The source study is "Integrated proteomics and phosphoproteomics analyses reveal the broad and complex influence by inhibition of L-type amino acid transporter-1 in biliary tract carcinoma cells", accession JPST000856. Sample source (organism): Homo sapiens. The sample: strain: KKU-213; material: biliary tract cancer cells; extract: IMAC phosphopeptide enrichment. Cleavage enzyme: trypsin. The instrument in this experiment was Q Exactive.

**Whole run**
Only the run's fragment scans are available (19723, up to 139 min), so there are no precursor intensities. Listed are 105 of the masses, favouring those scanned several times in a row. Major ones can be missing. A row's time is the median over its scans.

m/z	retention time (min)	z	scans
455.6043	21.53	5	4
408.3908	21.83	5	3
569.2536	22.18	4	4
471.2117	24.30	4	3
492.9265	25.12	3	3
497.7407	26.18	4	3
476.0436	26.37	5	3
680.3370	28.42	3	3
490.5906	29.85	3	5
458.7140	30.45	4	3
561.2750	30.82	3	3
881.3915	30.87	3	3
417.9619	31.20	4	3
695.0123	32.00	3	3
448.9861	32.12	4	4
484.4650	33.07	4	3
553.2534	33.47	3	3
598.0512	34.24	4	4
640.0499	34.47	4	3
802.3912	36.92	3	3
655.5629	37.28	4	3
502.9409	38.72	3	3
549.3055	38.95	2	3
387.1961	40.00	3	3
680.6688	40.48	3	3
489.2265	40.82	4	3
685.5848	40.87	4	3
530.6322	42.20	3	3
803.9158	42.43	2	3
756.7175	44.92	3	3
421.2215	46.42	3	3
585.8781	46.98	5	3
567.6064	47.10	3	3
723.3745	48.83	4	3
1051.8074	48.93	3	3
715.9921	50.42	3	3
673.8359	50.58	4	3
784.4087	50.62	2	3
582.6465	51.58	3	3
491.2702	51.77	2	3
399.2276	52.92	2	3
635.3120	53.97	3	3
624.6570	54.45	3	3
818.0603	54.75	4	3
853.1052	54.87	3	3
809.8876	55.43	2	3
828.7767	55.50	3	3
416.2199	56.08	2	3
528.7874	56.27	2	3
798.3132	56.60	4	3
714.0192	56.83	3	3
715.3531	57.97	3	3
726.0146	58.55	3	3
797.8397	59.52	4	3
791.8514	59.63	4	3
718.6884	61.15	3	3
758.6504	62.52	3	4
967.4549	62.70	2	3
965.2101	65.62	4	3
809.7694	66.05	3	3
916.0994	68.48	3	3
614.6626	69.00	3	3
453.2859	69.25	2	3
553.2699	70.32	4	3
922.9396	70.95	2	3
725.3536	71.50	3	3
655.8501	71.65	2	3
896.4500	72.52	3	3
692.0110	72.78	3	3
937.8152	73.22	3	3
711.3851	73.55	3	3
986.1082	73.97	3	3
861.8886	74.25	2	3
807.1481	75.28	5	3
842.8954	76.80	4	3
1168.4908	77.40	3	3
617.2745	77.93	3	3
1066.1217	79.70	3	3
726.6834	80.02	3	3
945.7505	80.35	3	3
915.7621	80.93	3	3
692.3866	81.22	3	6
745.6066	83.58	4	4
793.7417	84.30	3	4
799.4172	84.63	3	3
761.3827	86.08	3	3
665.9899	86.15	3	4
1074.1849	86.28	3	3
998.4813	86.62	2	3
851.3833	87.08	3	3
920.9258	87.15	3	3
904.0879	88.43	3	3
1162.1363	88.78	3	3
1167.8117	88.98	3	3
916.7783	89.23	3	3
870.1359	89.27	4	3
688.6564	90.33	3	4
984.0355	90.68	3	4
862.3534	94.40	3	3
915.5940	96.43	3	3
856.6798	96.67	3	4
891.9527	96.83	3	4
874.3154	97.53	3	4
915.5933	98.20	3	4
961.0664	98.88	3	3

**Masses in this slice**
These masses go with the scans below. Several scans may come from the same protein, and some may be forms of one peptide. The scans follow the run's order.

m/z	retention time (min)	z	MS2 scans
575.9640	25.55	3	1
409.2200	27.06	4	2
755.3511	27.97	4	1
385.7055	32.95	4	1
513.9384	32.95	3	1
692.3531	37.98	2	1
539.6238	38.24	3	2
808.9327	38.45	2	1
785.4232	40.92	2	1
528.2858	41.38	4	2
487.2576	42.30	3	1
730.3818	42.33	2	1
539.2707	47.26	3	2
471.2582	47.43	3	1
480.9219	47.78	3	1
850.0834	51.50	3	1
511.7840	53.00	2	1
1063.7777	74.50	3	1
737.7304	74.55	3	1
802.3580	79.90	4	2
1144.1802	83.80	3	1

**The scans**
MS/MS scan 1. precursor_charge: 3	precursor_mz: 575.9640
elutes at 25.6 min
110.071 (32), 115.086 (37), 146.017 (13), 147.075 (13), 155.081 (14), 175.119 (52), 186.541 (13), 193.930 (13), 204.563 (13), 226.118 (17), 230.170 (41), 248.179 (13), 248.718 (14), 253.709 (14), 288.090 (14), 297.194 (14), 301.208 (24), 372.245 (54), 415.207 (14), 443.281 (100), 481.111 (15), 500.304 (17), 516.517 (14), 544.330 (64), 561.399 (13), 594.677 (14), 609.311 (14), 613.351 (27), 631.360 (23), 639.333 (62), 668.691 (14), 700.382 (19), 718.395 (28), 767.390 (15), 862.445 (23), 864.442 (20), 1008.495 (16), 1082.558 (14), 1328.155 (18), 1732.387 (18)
Interpreted peaks: {"y(1) +R": 175.119, "y(5)": 639.333, "y(6) +Q": 767.390, "y(7) +P": 864.442, "y(9) +SG": 1008.495, "b(1) +[TMT6plex]-A": 301.208, "b(2) +A": 372.245, "b(3) +A": 443.281, "b(4) +T": 544.330, "b(5) +S": 631.360, "b(6) +S": 718.395, "b(8) +SG": 862.445, "b(5)-18": 613.351, "b(6)-18": 700.382, "int. GP": 155.081, "int. PQ": 226.118, "imm(H)": 110.071, "cleaved tag": 230.170}
Peptide candidates:
#1 [TMT6plex]-AAATSSSGPQAQQHR [99%]
From: 7SK snRNA methylphosphate capping enzyme (MEPCE, Q7L2J0)

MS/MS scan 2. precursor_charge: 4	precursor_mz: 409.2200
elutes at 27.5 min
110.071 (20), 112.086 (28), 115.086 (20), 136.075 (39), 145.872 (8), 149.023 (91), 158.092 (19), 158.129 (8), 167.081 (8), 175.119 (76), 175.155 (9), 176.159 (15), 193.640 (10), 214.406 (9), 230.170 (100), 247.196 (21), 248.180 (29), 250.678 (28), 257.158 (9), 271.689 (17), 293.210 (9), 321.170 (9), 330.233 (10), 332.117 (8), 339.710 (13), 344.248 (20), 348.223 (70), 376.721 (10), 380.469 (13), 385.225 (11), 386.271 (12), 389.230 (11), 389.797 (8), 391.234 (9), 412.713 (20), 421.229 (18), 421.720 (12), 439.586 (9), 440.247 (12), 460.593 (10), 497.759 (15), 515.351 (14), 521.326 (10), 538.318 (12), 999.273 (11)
Interpreted peaks: nothing assigned
Peptide candidates: no reliable match

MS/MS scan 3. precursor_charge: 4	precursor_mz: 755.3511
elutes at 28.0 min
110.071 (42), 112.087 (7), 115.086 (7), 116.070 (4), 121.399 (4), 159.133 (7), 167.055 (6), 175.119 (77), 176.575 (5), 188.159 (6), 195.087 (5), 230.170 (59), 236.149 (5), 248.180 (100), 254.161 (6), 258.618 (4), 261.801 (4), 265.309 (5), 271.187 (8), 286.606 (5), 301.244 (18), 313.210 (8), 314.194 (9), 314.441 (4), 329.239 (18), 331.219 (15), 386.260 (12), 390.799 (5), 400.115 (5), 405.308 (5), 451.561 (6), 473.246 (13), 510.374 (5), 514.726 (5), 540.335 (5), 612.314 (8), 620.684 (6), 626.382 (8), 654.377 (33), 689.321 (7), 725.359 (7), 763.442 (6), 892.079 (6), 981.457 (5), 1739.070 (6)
Interpreted peaks: nothing assigned
Peptide candidates: no peptide assigned

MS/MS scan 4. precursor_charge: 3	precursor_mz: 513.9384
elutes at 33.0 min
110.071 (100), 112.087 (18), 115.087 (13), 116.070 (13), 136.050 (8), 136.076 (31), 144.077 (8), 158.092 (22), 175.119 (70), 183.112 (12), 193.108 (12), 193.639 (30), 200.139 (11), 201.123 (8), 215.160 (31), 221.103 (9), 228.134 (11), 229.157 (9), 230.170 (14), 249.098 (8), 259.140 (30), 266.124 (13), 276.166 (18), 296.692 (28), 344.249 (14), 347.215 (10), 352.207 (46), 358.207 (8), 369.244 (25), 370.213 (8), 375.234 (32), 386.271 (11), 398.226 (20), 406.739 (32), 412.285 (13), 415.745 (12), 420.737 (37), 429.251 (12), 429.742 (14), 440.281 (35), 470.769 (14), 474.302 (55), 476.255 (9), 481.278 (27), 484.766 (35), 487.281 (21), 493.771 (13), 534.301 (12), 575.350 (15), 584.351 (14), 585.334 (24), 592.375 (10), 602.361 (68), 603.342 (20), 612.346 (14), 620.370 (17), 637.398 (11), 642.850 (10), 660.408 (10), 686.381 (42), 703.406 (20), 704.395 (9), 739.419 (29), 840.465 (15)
Interpreted peaks: {"y(1) +R": 175.119, "y(2) +T": 276.166, "y(3) +V": 375.234, "y(4) +V": 474.302, "y(5) +Q": 602.361, "y(6) +H": 739.419, "y(6)(2+)": 370.213, "b(1) +[TMT6plex]-R": 386.271, "b(1)(2+)": 193.639, "b(2)(2+) +A": 229.157, "b(3) +Y": 620.370, "y(1)-17": 158.092, "y(2)-17": 259.140, "y(3)-17": 358.207, "y(5)-18": 584.351, "y(5)-17": 585.334, "b(2)-17": 440.281, "b(3)-17": 603.342, "b(4)-98": 703.406, "b(4)-98(2+)": 352.207, "b(5)-98": 840.465, "b(5)-98(2+)": 420.737, "b(6)-98(2+)": 484.766, "b(7)-98(2+)": 534.301, "a(3)": 592.375, "parent-98(3+)": 481.278, "int. VT-18": 183.112, "int. QV-28": 200.139, "int. VT": 201.123, "int. QV": 228.134, "int. HQ": 266.124, "imm(H)": 110.071, "imm(R-17)": 112.087, "imm(Y)": 136.076, "cleaved tag": 230.170}
Peptide candidates:
#1 [TMT6plex]-RAYT[Phospho]HQVVTR [99%]
From: Cyclin-dependent kinase 7 (CDK7, P50613)

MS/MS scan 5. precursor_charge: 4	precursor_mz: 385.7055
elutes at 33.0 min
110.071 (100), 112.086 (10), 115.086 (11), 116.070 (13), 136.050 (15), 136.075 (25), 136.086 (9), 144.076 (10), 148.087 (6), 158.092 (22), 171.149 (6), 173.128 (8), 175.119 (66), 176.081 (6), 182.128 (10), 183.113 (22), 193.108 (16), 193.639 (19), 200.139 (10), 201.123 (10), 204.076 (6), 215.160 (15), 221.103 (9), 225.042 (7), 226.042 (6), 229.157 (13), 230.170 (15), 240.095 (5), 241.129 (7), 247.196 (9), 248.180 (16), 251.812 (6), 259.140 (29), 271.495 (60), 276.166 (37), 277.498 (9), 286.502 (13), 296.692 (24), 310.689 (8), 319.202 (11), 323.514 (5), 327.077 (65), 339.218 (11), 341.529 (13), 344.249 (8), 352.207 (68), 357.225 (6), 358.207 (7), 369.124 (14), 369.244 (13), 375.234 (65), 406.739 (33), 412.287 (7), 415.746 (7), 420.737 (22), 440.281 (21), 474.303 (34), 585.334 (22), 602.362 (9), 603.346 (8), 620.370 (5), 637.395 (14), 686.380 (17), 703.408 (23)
Same neutral mass as scan 4, in a different charge state and at about the same time. Recurring here: that scan's b(1)(2+), b(2)(2+), b(3), y(1), y(2), y(3), y(4) and y(5).
Interpreted peaks: {"y(1) +R": 175.119, "y(2) +T": 276.166, "y(3) +V": 375.234, "y(4) +V": 474.303, "y(5) +Q": 602.362, "b(1)(2+) +[TMT6plex]-R": 193.639, "b(2)(2+) +A": 229.157, "b(3) +Y": 620.370, "b(3)(2+)": 310.689, "y(1)-17": 158.092, "y(2)-17": 259.140, "y(3)-18": 357.225, "y(3)-17": 358.207, "y(5)-17": 585.334, "b(2)-17": 440.281, "b(3)-17": 603.346, "b(4)-98": 703.408, "b(4)-98(2+)": 352.207, "b(5)-98(2+)": 420.737, "int. VT-28": 173.128, "int. VT-18": 183.113, "int. VT": 201.123, "imm(H)": 110.071, "imm(R-17)": 112.086, "imm(Y)": 136.075, "cleaved tag": 230.170}
Peptide candidates:
#1 [TMT6plex]-RAYT[Phospho]HQVVTR [99%]
From: Cyclin-dependent kinase 7 (CDK7, P50613)

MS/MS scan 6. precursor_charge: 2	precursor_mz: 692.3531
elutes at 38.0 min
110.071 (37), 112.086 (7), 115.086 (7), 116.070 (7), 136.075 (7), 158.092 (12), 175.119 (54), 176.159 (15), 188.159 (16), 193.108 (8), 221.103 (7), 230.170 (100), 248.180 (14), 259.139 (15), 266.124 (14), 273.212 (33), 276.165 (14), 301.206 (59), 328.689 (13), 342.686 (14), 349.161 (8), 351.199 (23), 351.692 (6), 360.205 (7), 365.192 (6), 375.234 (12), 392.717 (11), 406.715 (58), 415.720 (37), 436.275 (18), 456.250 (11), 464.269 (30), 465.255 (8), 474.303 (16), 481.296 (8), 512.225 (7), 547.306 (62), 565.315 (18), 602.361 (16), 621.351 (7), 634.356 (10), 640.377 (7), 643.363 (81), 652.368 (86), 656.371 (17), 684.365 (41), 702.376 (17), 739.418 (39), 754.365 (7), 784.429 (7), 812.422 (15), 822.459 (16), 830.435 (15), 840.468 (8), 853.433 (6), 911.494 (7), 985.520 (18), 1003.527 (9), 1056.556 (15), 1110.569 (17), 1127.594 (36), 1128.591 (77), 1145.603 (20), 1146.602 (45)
Against scan 5, this peptide measures about 156.10 Da lighter. Recurring here: that scan's y(1), y(2), y(3), y(4) and y(5). Moved by the same mass: scan 5's b(3) to 464.269 (b(2) here).
Interpreted peaks: {"y(1) +R": 175.119, "y(2) +T": 276.165, "y(3) +V": 375.234, "y(4) +V": 474.303, "y(5) +Q": 602.361, "y(6) +H": 739.418, "b(1) +[TMT6plex]-A": 301.206, "b(2) +Y": 464.269, "y(1)-17": 158.092, "y(2)-17": 259.139, "y(7)-98": 822.459, "y(8)-98": 985.520, "b(3)-98": 547.306, "b(4)-98": 684.365, "b(4)-98(2+)": 342.686, "b(5)-98": 812.422, "b(5)-98(2+)": 406.715, "b(6)-98": 911.494, "b(6)-98(2+)": 456.250, "a(1)": 273.212, "a(2)": 436.275, "parent-98(2+)": 643.363, "int. HQ": 266.124, "int. HQV": 365.192, "imm(H)": 110.071, "imm(R-17)": 112.086, "imm(Y)": 136.075, "cleaved tag": 230.170}
Peptide candidates:
#1 [TMT6plex]-AYT[Phospho]HQVVTR [99%]
From: Cyclin-dependent kinase 7 (CDK7, P50613)

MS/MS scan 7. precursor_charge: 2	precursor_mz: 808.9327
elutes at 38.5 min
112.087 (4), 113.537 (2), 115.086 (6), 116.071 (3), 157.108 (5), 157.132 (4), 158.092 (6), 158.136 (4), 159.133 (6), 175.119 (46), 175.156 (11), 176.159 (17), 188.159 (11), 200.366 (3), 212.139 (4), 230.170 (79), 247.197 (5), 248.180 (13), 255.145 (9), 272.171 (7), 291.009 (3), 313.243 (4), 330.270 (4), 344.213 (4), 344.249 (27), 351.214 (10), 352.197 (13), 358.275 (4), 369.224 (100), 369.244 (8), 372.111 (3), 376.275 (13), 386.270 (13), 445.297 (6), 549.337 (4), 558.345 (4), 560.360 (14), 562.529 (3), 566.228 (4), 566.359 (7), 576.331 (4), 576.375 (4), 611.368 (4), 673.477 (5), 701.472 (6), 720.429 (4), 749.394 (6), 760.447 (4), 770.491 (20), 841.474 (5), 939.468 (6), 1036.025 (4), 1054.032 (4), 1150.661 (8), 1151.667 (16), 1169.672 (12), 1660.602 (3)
Interpreted peaks: {"y(1) +R": 175.119, "y(2) +P": 272.171, "y(3) +P": 369.224, "y(7)": 749.394, "b(1) +[TMT6plex]-N": 344.213, "b(2) +K[TMT6plex]": 701.472, "y(1)-18": 157.108, "y(1)-17": 158.092, "y(2)-17": 255.145, "y(3)-18": 351.214, "y(3)-17": 352.197, "b(3)-98": 770.491, "b(7)-98": 1150.661, "a(2)": 673.477, "imm(R-17)": 112.087, "cleaved tag": 230.170}
Peptide candidates:
#1 [TMT6plex]-NK[TMT6plex]S[Phospho]PPADPPR [99%]
From: Mitotic checkpoint serine/threonine-protein kinase BUB1 beta (BUB1B, O60566)

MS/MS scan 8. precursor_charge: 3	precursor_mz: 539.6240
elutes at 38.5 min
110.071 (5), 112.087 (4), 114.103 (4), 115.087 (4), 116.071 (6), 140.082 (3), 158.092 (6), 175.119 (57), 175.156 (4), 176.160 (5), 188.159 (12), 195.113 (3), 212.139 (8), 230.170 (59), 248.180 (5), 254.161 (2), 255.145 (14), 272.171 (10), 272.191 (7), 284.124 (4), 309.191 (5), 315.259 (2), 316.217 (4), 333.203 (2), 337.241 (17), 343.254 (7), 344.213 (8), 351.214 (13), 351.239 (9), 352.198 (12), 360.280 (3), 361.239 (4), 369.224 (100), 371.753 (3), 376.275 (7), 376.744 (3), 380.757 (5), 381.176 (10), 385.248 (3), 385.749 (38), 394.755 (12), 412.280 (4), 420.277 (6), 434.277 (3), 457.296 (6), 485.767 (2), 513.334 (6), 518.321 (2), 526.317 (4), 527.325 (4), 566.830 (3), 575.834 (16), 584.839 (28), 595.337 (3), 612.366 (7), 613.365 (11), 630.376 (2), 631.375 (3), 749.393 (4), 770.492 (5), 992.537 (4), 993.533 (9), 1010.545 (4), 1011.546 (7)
The same neutral mass as scan 7, in a different charge state and at about the same time. Shared peaks include scan 7's b(1), y(1), y(2), y(3) and y(7).
Interpreted peaks: {"y(1) +R": 175.119, "y(2) +P": 272.171, "y(3) +P": 369.224, "y(7)": 749.393, "b(1) +[TMT6plex]-N": 344.213, "b(2)(2+) +K[TMT6plex]": 351.239, "y(1)-17": 158.092, "y(2)-18": 254.161, "y(2)-17": 255.145, "y(3)-18": 351.214, "y(3)-17": 352.198, "b(3)-98": 770.492, "b(3)-98(2+)": 385.749, "b(4)-98(2+)": 434.277, "b(6)-98(2+)": 518.321, "b(7)-98(2+)": 575.834, "a(1)": 316.217, "int. PP": 195.113, "int. PAD": 284.124, "int. PPAD": 381.176, "imm(R-17)": 112.087, "cleaved tag": 230.170}
Peptide candidates:
#1 [TMT6plex]-NK[TMT6plex]S[Phospho]PPADPPR [99%]
From: Mitotic checkpoint serine/threonine-protein kinase BUB1 beta (BUB1B, O60566)

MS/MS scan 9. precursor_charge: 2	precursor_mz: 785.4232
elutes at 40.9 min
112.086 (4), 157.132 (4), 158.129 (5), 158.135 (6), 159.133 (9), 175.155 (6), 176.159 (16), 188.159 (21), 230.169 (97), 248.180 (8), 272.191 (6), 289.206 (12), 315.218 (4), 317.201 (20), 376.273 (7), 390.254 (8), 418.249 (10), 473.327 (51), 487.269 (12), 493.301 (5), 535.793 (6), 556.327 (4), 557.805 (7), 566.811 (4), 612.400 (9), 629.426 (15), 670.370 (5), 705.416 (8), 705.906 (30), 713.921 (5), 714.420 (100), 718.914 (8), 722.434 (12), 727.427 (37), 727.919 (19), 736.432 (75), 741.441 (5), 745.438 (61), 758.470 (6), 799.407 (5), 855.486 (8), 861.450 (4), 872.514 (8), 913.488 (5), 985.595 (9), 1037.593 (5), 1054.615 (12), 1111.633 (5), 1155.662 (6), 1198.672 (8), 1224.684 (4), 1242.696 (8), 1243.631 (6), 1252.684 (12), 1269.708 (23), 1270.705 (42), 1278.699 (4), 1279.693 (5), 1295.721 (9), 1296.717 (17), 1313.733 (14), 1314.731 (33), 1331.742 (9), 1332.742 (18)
Interpreted peaks: {"y(1) +K[TMT6plex]": 376.273, "y(2) +P": 473.327, "y(3) +R": 629.426, "y(4) +E": 758.470, "y(5) +N": 872.514, "y(6) +L": 985.595, "y(6)(2+)": 493.301, "b(1) +[TMT6plex]-S": 317.201, "b(2) +T": 418.249, "y(3)-17": 612.400, "y(4)-17": 741.441, "y(5)-17": 855.486, "y(7)-98": 1054.615, "y(8)-98": 1155.662, "b(3)-98": 487.269, "a(1)": 289.206, "a(2)": 390.254, "parent-98(2+)": 736.432, "imm(R-17)": 112.086, "cleaved tag": 230.169}
Peptide candidates:
#1 [TMT6plex]-STS[Phospho]LNERPK[TMT6plex] [98%]
From: Tuberin (TSC2, P49815)

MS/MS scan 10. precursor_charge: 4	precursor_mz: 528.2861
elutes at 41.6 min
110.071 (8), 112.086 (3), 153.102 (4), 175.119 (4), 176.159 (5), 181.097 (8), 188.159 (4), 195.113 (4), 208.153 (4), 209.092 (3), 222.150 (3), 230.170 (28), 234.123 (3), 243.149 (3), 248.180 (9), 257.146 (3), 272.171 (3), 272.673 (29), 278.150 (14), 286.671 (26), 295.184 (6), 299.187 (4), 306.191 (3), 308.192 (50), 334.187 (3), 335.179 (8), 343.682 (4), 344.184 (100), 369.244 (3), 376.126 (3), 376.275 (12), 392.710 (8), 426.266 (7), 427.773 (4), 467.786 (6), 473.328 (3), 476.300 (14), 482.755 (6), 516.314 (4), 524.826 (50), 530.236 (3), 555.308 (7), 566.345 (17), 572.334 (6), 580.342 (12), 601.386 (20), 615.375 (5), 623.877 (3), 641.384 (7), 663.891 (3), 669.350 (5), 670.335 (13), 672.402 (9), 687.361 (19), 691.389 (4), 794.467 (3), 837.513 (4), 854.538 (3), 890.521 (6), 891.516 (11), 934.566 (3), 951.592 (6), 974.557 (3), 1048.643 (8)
Interpreted peaks: {"y(1) +K[TMT6plex]": 376.275, "y(3) +PQ": 601.386, "y(5) +PR": 854.538, "y(5)(2+)": 427.773, "y(6) +P": 951.592, "y(6)(2+)": 476.300, "y(7) +P": 1048.643, "y(7)(2+)": 524.826, "b(2)(2+) +[TMT6plex]-RG": 222.150, "b(3) +E": 572.334, "b(3)(2+)": 286.671, "b(4) +D": 687.361, "b(4)(2+)": 344.184, "b(5)(2+) +P": 392.710, "y(5)-17": 837.513, "y(6)-17": 934.566, "y(6)-17(2+)": 467.786, "y(7)-17(2+)": 516.314, "y(8)-98(2+)": 566.345, "b(2)-17": 426.266, "b(3)-17": 555.308, "b(4)-18": 669.350, "b(4)-17": 670.335, "b(4)-18(2+)": 335.179, "b(7)-98(2+)": 482.755, "int. PP": 195.113, "int. PPT[Phospho]": 376.126, "imm(R-17)": 112.086, "cleaved tag": 230.170}
Peptide candidates:
#1 [TMT6plex]-RGEDPPT[Phospho]PPPRPQK[TMT6plex] [99%]
From: RalBP1-associated Eps domain-containing protein 2 (REPS2, Q8NFH8)

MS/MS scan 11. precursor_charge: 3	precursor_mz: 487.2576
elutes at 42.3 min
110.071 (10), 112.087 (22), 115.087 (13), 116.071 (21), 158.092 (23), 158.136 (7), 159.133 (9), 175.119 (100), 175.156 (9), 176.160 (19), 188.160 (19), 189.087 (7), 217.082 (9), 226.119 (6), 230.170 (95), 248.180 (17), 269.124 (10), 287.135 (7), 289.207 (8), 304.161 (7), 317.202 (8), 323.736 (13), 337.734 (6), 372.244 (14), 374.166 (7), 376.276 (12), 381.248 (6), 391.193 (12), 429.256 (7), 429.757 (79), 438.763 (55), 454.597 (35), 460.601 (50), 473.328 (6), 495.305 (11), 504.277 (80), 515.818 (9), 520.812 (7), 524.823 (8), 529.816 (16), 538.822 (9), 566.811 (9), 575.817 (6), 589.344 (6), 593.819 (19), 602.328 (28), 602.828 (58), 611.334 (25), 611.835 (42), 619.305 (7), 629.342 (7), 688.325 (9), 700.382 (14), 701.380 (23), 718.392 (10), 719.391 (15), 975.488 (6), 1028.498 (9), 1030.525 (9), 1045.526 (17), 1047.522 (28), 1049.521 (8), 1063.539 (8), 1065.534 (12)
Interpreted peaks: {"y(1) +R": 175.119, "y(2) +E": 304.161, "y(3) +S": 391.193, "y(4) +L": 504.277, "y(5) +D": 619.305, "b(1) +[TMT6plex]-S": 317.202, "b(2)(2+) +K[TMT6plex]": 337.734, "y(1)-17": 158.092, "y(2)-17": 287.135, "y(3)-17": 374.166, "y(6)-98": 688.325, "b(3)-98(2+)": 372.244, "b(4)-98(2+)": 429.757, "b(6)-98(2+)": 529.816, "a(1)": 289.207, "parent-98(3+)": 454.597, "imm(R-17)": 112.087, "cleaved tag": 230.170}
Peptide candidates:
#1 [TMT6plex]-SK[TMT6plex]S[Phospho]DLSER [99%]
From: Protein FAM110A (FAM110A, Q9BQ89)

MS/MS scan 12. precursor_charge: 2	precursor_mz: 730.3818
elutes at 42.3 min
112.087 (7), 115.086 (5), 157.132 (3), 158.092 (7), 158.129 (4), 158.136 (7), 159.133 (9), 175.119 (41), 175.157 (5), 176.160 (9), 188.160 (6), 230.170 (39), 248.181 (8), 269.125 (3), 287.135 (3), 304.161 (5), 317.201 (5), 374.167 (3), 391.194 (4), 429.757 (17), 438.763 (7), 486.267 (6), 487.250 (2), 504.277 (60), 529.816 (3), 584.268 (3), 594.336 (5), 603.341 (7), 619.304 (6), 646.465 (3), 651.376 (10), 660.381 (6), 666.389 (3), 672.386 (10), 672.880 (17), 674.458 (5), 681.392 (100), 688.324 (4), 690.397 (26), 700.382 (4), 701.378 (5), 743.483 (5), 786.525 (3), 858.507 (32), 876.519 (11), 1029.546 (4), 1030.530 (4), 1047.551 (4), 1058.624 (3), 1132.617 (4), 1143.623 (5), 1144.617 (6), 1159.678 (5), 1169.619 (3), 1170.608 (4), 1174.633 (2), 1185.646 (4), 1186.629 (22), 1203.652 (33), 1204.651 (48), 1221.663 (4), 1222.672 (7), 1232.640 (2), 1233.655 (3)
The same neutral mass as scan 11, at another charge and at about the same time. Shared peaks include scan 11's b(1), y(1), y(2), y(3), y(4) and y(5).
Interpreted peaks: {"y(1) +R": 175.119, "y(2) +E": 304.161, "y(3) +S": 391.194, "y(4) +L": 504.277, "y(5) +D": 619.304, "b(1) +[TMT6plex]-S": 317.201, "b(2) +K[TMT6plex]": 674.458, "y(1)-17": 158.092, "y(2)-17": 287.135, "y(3)-17": 374.167, "y(4)-18": 486.267, "y(4)-17": 487.250, "y(6)-98": 688.324, "b(3)-98": 743.483, "b(4)-98": 858.507, "b(4)-98(2+)": 429.757, "b(6)-98": 1058.624, "b(6)-98(2+)": 529.816, "b(7)-98(2+)": 594.336, "a(2)": 646.465, "parent-98(2+)": 681.392, "imm(R-17)": 112.087, "cleaved tag": 230.170}
Peptide candidates:
#1 [TMT6plex]-SK[TMT6plex]S[Phospho]DLSER [99%]
From: Protein FAM110A (FAM110A, Q9BQ89)

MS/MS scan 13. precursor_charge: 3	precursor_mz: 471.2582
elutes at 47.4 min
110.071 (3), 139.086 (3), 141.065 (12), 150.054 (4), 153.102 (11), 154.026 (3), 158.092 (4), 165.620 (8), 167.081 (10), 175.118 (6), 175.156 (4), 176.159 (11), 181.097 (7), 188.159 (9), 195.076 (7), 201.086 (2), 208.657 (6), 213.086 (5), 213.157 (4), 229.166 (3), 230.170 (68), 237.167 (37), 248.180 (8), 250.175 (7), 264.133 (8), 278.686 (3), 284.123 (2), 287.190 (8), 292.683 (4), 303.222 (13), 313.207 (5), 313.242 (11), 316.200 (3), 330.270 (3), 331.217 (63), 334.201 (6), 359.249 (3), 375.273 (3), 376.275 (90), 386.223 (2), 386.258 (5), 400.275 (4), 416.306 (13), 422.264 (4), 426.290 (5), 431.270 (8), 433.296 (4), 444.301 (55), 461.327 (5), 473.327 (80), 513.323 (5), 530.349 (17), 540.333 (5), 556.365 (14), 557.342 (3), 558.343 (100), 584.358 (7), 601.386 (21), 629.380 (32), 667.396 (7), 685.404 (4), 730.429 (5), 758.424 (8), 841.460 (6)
Interpreted peaks: {"y(1) +K[TMT6plex]": 376.275, "y(2) +P": 473.327, "y(2)(2+)": 237.167, "b(1) +[TMT6plex]-T": 331.217, "b(2) +L": 444.301, "b(3) +N": 558.343, "b(4) +A": 629.380, "b(5) +E": 758.424, "y(1)-17": 359.249, "y(3)-98": 556.365, "y(3)-98(2+)": 278.686, "y(4)-98": 685.404, "b(2)-18": 426.290, "b(3)-18": 540.333, "b(6)-98": 841.460, "a(1)": 303.222, "a(2)": 416.306, "a(3)": 530.349, "a(4)": 601.386, "a(5)": 730.429, "int. AE": 201.086, "cleaved tag": 230.170}
Peptide candidates:
#1 [TMT6plex]-TLNAET[Phospho]PK[TMT6plex] [99%]
From: 7SK snRNA methylphosphate capping enzyme (MEPCE, Q7L2J0)

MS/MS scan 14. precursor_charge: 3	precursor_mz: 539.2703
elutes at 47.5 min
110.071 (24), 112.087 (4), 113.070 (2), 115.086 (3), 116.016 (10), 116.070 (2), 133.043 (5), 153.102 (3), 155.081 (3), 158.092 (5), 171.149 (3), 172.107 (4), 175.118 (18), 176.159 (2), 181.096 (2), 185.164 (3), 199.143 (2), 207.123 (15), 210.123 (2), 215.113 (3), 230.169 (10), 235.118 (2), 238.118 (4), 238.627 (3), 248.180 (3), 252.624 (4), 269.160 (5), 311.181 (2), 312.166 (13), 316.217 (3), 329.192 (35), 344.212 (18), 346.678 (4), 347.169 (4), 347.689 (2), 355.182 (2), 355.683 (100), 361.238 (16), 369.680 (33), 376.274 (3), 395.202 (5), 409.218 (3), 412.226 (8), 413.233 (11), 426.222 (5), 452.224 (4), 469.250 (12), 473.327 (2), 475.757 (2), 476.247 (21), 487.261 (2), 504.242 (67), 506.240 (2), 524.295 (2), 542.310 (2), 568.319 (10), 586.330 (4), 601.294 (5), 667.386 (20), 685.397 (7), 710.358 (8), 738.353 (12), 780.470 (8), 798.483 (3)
Interpreted peaks: {"y(1) +R": 175.118, "y(3) +PG": 329.192, "b(1) +[TMT6plex]-N": 344.212, "b(2) +C[Carbamidomethyl]": 504.242, "b(3) +P": 601.294, "b(4) +H": 738.353, "b(4)(2+)": 369.680, "b(5)(2+) +I": 426.222, "b(6)(2+) +V": 475.757, "y(1)-17": 158.092, "y(2)-17": 215.113, "y(3)-18": 311.181, "y(3)-17": 312.166, "y(4)-98": 412.226, "y(5)-98": 469.250, "y(6)-98": 568.319, "y(7)-98": 667.386, "y(8)-98": 780.470, "a(1)": 316.217, "a(2)": 476.247, "a(4)": 710.358, "int. PG": 155.081, "int. VV-28": 171.149, "int. VV": 199.143, "int. PH-28": 207.123, "int. PH": 235.118, "imm(H)": 110.071, "imm(R-17)": 112.087, "imm(C(cam))": 133.043, "cleaved tag": 230.169}
Peptide candidates:
#1 [TMT6plex]-NC[Carbamidomethyl]PHIVVGT[Phospho]PGR [99%]
From: Spliceosome RNA helicase DDX39B (DDX39B, Q13838)

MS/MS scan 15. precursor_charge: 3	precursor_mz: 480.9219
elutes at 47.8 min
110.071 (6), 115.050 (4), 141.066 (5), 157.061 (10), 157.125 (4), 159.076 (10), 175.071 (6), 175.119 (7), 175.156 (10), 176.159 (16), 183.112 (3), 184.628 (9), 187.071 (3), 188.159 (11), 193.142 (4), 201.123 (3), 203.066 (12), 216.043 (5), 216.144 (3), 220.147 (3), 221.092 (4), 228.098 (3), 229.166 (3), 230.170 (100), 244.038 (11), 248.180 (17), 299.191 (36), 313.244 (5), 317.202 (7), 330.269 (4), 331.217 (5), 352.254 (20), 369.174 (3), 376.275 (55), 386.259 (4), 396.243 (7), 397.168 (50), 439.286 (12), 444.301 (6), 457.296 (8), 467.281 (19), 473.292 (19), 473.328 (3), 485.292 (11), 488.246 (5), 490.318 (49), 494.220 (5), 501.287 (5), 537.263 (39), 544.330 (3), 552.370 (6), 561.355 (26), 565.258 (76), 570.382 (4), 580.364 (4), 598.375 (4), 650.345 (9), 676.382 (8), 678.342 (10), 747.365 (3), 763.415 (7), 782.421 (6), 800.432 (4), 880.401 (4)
Interpreted peaks: {"y(1) +K[TMT6plex]": 376.275, "y(2) +N": 490.318, "y(3) +A": 561.355, "y(4) +D": 676.382, "y(5) +S": 763.415, "b(1) +[TMT6plex]-S[Phospho]": 397.168, "b(2) +P": 494.220, "b(3) +A": 565.258, "b(4) +L": 678.342, "b(6) +SD": 880.401, "y(2)-17": 473.292, "y(3)-17": 544.330, "b(2)-98": 396.243, "b(3)-98": 467.281, "b(4)-98": 580.364, "b(5)-18": 747.365, "b(6)-98": 782.421, "a(1)": 369.174, "a(3)": 537.263, "a(4)": 650.345, "int. DA-28": 159.076, "int. SD-28": 175.071, "int. LS-18": 183.112, "int. DA": 187.071, "int. LS": 201.123, "int. SD": 203.066, "cleaved tag": 230.170}
Peptide candidates:
#1 [TMT6plex]-S[Phospho]PALSDANK[TMT6plex] [99%]
From: DNA mismatch repair protein Msh6 (MSH6, P52701)

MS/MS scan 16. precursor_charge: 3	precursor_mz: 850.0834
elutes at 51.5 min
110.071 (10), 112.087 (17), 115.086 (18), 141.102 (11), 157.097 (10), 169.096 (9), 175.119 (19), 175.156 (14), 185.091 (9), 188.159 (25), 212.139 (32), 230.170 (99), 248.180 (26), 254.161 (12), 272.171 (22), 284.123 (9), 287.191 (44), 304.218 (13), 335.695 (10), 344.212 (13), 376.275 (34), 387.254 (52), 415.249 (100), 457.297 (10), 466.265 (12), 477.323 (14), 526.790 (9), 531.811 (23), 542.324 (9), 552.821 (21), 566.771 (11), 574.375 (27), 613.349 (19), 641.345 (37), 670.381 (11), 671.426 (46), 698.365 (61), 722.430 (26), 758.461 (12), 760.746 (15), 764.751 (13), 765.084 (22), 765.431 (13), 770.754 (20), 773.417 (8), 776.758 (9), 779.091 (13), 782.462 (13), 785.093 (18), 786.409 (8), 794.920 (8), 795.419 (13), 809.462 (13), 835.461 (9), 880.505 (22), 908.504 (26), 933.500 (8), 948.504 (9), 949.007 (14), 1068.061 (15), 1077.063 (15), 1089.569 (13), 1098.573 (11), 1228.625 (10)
Interpreted peaks: {"y(1) +R": 175.119, "y(2) +P": 272.171, "y(7)": 782.462, "b(1) +[TMT6plex]-G": 287.191, "b(2) +Q": 415.249, "b(4) +PE": 641.345, "b(5) +G": 698.365, "b(6) +P": 795.419, "b(7) +L": 908.504, "y(2)-18": 254.161, "y(7)-17": 765.431, "y(10)-98(2+)": 552.821, "a(2)": 387.254, "a(4)": 613.349, "a(7)": 880.505, "int. PEG": 284.123, "imm(R-17)": 112.087, "cleaved tag": 230.170}
Peptide candidates:
#1 [TMT6plex]-GQPEGPLPSSS[Phospho]PRS[Phospho]PSGLRPR [70%]
#2 [TMT6plex]-GQPEGPLPS[Phospho]SSPRS[Phospho]PSGLRPR [15%]
#3 [TMT6plex]-GQPEGPLPSS[Phospho]SPRS[Phospho]PSGLRPR [10%]
The site of the modification is ambiguous.
From: Tuberin (TSC2, P49815)

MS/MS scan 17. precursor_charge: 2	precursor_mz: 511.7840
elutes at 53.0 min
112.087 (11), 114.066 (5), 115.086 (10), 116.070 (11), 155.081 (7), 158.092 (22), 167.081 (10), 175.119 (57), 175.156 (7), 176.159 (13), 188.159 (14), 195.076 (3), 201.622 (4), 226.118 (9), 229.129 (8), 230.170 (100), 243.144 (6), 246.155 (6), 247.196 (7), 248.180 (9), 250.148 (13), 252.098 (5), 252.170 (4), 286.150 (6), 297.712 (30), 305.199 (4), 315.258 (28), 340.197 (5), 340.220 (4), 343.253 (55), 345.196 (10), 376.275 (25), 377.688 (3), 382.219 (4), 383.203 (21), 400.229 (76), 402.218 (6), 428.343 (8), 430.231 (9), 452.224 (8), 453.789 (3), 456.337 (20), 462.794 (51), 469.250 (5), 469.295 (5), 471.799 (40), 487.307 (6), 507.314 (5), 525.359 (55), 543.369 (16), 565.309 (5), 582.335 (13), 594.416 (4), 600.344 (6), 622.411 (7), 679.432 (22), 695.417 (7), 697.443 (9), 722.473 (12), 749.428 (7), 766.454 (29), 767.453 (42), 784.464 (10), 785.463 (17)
Interpreted peaks: {"y(1) +R": 175.119, "y(2) +A": 246.155, "y(4) +PG": 400.229, "b(1) +[TMT6plex]-L": 343.253, "b(2) +L": 456.337, "y(1)-17": 158.092, "y(2)-17": 229.129, "y(3)-17": 286.150, "y(4)-18": 382.219, "y(4)-17": 383.203, "y(5)-98": 469.250, "y(6)-98": 582.335, "b(3)-98": 525.359, "b(4)-98": 622.411, "b(5)-98": 679.432, "a(1)": 315.258, "a(2)": 428.343, "parent-98(2+)": 462.794, "int. PG": 155.081, "int. PGA": 226.118, "imm(R-17)": 112.087, "cleaved tag": 230.170}
Peptide candidates:
#1 [TMT6plex]-LLS[Phospho]PGAR [99%]
From: Catechol O-methyltransferase (COMT, P21964)

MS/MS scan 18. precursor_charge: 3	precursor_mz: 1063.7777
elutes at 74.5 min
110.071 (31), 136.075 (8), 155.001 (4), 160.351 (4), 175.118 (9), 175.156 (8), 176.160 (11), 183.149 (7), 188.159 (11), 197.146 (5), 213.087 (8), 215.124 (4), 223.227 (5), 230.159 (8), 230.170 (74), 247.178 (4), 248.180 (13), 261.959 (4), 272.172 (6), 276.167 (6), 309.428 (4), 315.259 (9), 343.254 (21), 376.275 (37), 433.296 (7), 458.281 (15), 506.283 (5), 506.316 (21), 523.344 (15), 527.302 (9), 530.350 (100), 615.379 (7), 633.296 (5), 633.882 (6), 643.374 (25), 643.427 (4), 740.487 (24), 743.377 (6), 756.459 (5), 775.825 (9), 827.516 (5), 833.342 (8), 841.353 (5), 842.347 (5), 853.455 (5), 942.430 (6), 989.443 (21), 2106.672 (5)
Interpreted peaks: nothing assigned
Peptide candidates: unassigned

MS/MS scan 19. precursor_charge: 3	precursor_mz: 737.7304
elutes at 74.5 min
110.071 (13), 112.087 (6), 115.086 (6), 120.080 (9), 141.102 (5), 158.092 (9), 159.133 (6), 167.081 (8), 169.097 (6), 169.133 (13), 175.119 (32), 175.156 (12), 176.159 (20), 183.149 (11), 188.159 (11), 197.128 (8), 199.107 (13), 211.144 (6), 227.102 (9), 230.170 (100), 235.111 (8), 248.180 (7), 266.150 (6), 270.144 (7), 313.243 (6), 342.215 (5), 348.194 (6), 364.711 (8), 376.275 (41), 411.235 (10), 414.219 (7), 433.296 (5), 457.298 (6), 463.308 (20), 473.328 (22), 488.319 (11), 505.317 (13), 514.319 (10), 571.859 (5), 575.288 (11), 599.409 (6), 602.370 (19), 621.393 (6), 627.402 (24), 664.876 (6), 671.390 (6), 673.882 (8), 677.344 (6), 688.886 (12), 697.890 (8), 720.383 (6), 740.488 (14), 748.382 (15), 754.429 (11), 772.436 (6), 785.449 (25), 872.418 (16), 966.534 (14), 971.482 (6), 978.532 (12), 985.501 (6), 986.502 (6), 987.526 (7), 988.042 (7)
Interpreted peaks: {"y(1) +R": 175.119, "y(4) +SLL": 488.319, "y(7) +PAE": 785.449, "y(8)(2+) +K[TMT6plex]": 571.859, "y(9)(2+) +V": 621.393, "y(1)-17": 158.092, "b(2)-98": 414.219, "b(6)-98": 872.418, "b(7)-98": 971.482, "b(8)-98(2+)": 664.876, "imm(R-17)": 112.087, "cleaved tag": 230.170}
Peptide candidates:
#1 [TMT6plex]-S[Phospho]DSELEVK[TMT6plex]PAESLLR [65%]
#2 [TMT6plex]-SDS[Phospho]ELEVK[TMT6plex]PAESLLR [25%]
The site of the modification is ambiguous.
From: Phosphatidate phosphatase LPIN2 (LPIN2, Q92539)

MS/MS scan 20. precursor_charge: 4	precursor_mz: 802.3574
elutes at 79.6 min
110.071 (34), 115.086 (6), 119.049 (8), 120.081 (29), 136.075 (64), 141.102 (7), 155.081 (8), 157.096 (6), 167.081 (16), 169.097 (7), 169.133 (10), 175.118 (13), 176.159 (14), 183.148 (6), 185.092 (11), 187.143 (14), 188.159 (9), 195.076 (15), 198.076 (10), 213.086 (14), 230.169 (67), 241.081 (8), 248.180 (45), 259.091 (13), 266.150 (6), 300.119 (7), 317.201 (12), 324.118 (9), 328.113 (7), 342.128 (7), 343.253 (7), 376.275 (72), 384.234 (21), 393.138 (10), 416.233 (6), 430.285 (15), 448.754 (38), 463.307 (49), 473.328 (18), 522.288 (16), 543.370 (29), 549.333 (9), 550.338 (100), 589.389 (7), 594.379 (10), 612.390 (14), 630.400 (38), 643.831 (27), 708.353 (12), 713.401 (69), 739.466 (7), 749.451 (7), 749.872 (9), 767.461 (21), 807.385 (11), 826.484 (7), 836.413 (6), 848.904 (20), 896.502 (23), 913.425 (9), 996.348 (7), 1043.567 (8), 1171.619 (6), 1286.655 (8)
Interpreted peaks: {"y(1) +K[TMT6plex]": 376.275, "y(2) +S": 463.307, "y(3) +S": 550.338, "y(4) +Y": 713.401, "y(5) +L": 826.484, "b(1) +[TMT6plex]-S": 317.201, "b(2) +L": 430.285, "b(3) +L": 543.370, "b(4) +S": 630.400, "b(5) +H": 767.461, "b(5)(2+)": 384.234, "b(6) +E": 896.502, "b(6)(2+)": 448.754, "b(7) +F": 1043.567, "b(7)(2+)": 522.288, "b(8) +Q": 1171.619, "b(9) +D": 1286.655, "b(9)(2+)": 643.831, "b(10)(2+) +E": 708.353, "b(4)-18": 612.390, "b(5)-18": 749.451, "b(11)-98(2+)": 749.872, "b(12)-98(2+)": 807.385, "a(5)": 739.466, "int. EE-18": 241.081, "int. EE": 259.091, "imm(H)": 110.071, "imm(F)": 120.081, "imm(Y)": 136.075, "cleaved tag": 230.169}
Peptide candidates:
#1 [TMT6plex]-SLLSHEFQDET[Phospho]DT[Phospho]EEETLYSSK[TMT6plex] [55%]
#2 [TMT6plex]-SLLSHEFQDET[Phospho]DTEEET[Phospho]LYSSK[TMT6plex] [45%]
The site of the modification is ambiguous.
From: Carboxypeptidase D (CPD, O75976)

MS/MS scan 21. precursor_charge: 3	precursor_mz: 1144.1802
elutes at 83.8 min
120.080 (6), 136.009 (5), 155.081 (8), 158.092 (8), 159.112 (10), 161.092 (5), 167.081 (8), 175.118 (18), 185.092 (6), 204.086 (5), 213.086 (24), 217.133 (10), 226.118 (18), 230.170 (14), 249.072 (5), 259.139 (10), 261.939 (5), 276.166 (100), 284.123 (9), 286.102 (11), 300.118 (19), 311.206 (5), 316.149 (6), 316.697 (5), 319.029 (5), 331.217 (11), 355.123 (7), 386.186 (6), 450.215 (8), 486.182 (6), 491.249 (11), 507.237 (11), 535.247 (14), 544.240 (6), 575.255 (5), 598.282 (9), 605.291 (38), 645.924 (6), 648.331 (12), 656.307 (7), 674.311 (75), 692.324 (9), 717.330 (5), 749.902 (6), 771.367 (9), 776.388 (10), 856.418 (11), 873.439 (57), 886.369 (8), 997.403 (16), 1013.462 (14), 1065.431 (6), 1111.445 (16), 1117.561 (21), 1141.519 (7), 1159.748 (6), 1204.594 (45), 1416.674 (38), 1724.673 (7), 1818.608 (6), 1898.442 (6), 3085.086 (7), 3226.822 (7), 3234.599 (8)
Interpreted peaks: {"y(1) +R": 175.118, "y(2) +T": 276.166, "y(5) +GSD": 535.247, "y(6) +L": 648.331, "y(8) +GA": 776.388, "y(9) +P": 873.439, "y(11) +PF": 1117.561, "y(12) +S": 1204.594, "y(14) +PD": 1416.674, "b(1) +[TMT6plex]-T": 331.217, "b(2) +C[Carbamidomethyl]": 491.249, "b(3) +N": 605.291, "b(6) +S[Phospho]PQ": 997.403, "b(7) +N": 1111.445, "y(1)-17": 158.092, "y(2)-17": 259.139, "y(9)-17": 856.418, "b(4)-98": 674.311, "b(5)-98": 771.367, "b(7)-98": 1013.462, "int. PG": 155.081, "int. SP-18": 167.081, "int. SP": 185.092, "int. PD": 213.086, "int. PQ": 226.118, "int. PDS": 300.118, "int. SDI": 316.149, "int. PDSPF": 544.240, "imm(F)": 120.080, "cleaved tag": 230.170}
Peptide candidates:
#1 [TMT6plex]-TC[Carbamidomethyl]NS[Phospho]PQNSTDSVSDIVPDSPFPGALGSDTR [99%]
From: Ubiquitin carboxyl-terminal hydrolase 10 (USP10, Q14694)

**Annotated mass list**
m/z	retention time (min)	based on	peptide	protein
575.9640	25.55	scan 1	[TMT6plex]-AAATSSSGPQAQQHR	MEPCE
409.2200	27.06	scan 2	unknown	-
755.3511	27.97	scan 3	unknown	-
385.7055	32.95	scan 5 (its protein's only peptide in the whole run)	[TMT6plex]-RAYT[Phospho]HQVVTR	CDK7 (rests on one peptide)
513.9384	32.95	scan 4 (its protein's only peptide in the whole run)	[TMT6plex]-RAYT[Phospho]HQVVTR	CDK7 (rests on one peptide)
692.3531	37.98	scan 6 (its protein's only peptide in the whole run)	[TMT6plex]-AYT[Phospho]HQVVTR	CDK7 (rests on one peptide)
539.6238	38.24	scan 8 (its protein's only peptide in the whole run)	[TMT6plex]-NK[TMT6plex]S[Phospho]PPADPPR	BUB1B (rests on one peptide)
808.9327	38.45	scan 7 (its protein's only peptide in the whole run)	[TMT6plex]-NK[TMT6plex]S[Phospho]PPADPPR	BUB1B (rests on one peptide)
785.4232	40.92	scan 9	[TMT6plex]-STS[Phospho]LNERPK[TMT6plex]	TSC2
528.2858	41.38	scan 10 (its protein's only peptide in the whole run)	[TMT6plex]-RGEDPPT[Phospho]PPPRPQK[TMT6plex]	REPS2 (rests on one peptide)
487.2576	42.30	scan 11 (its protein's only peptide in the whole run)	[TMT6plex]-SK[TMT6plex]S[Phospho]DLSER	FAM110A (rests on one peptide)
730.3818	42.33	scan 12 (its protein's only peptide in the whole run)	[TMT6plex]-SK[TMT6plex]S[Phospho]DLSER	FAM110A (rests on one peptide)
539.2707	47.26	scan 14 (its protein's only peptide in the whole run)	[TMT6plex]-NC[Carbamidomethyl]PHIVVGT[Phospho]PGR	DDX39B (rests on one peptide)
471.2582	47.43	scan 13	[TMT6plex]-TLNAET[Phospho]PK[TMT6plex]	MEPCE
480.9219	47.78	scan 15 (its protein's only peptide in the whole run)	[TMT6plex]-S[Phospho]PALSDANK[TMT6plex]	MSH6 (rests on one peptide)
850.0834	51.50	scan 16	[TMT6plex]-GQPEGPLPSSS[Phospho]PRS[Phospho]PSGLRPR (site uncertain)	TSC2
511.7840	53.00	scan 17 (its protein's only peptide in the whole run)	[TMT6plex]-LLS[Phospho]PGAR	COMT (rests on one peptide)
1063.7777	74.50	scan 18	unknown	-
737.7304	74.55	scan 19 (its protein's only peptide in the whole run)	[TMT6plex]-S[Phospho]DSELEVK[TMT6plex]PAESLLR (site uncertain)	LPIN2 (rests on one peptide)
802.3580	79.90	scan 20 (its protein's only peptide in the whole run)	[TMT6plex]-SLLSHEFQDET[Phospho]DT[Phospho]EEETLYSSK[TMT6plex] (site uncertain)	CPD (rests on one peptide)
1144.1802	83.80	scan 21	[TMT6plex]-TC[Carbamidomethyl]NS[Phospho]PQNSTDSVSDIVPDSPFPGALGSDTR	USP10

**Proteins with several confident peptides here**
- Scans 1 and 13: 2 peptides of 7SK snRNA methylphosphate capping enzyme (MEPCE, Q7L2J0). These scans cover residues 72-86 and 208-215 of its 689 residues.
- Scans 4, 5 and 6: 2 peptides of Cyclin-dependent kinase 7 (CDK7, P50613). These scans cover residues 167-176 of its 346 residues.
- Scans 9 and 16: 2 peptides of Tuberin (TSC2, P49815). These scans cover residues 937-945 and 1439-1459 of its 1807 residues.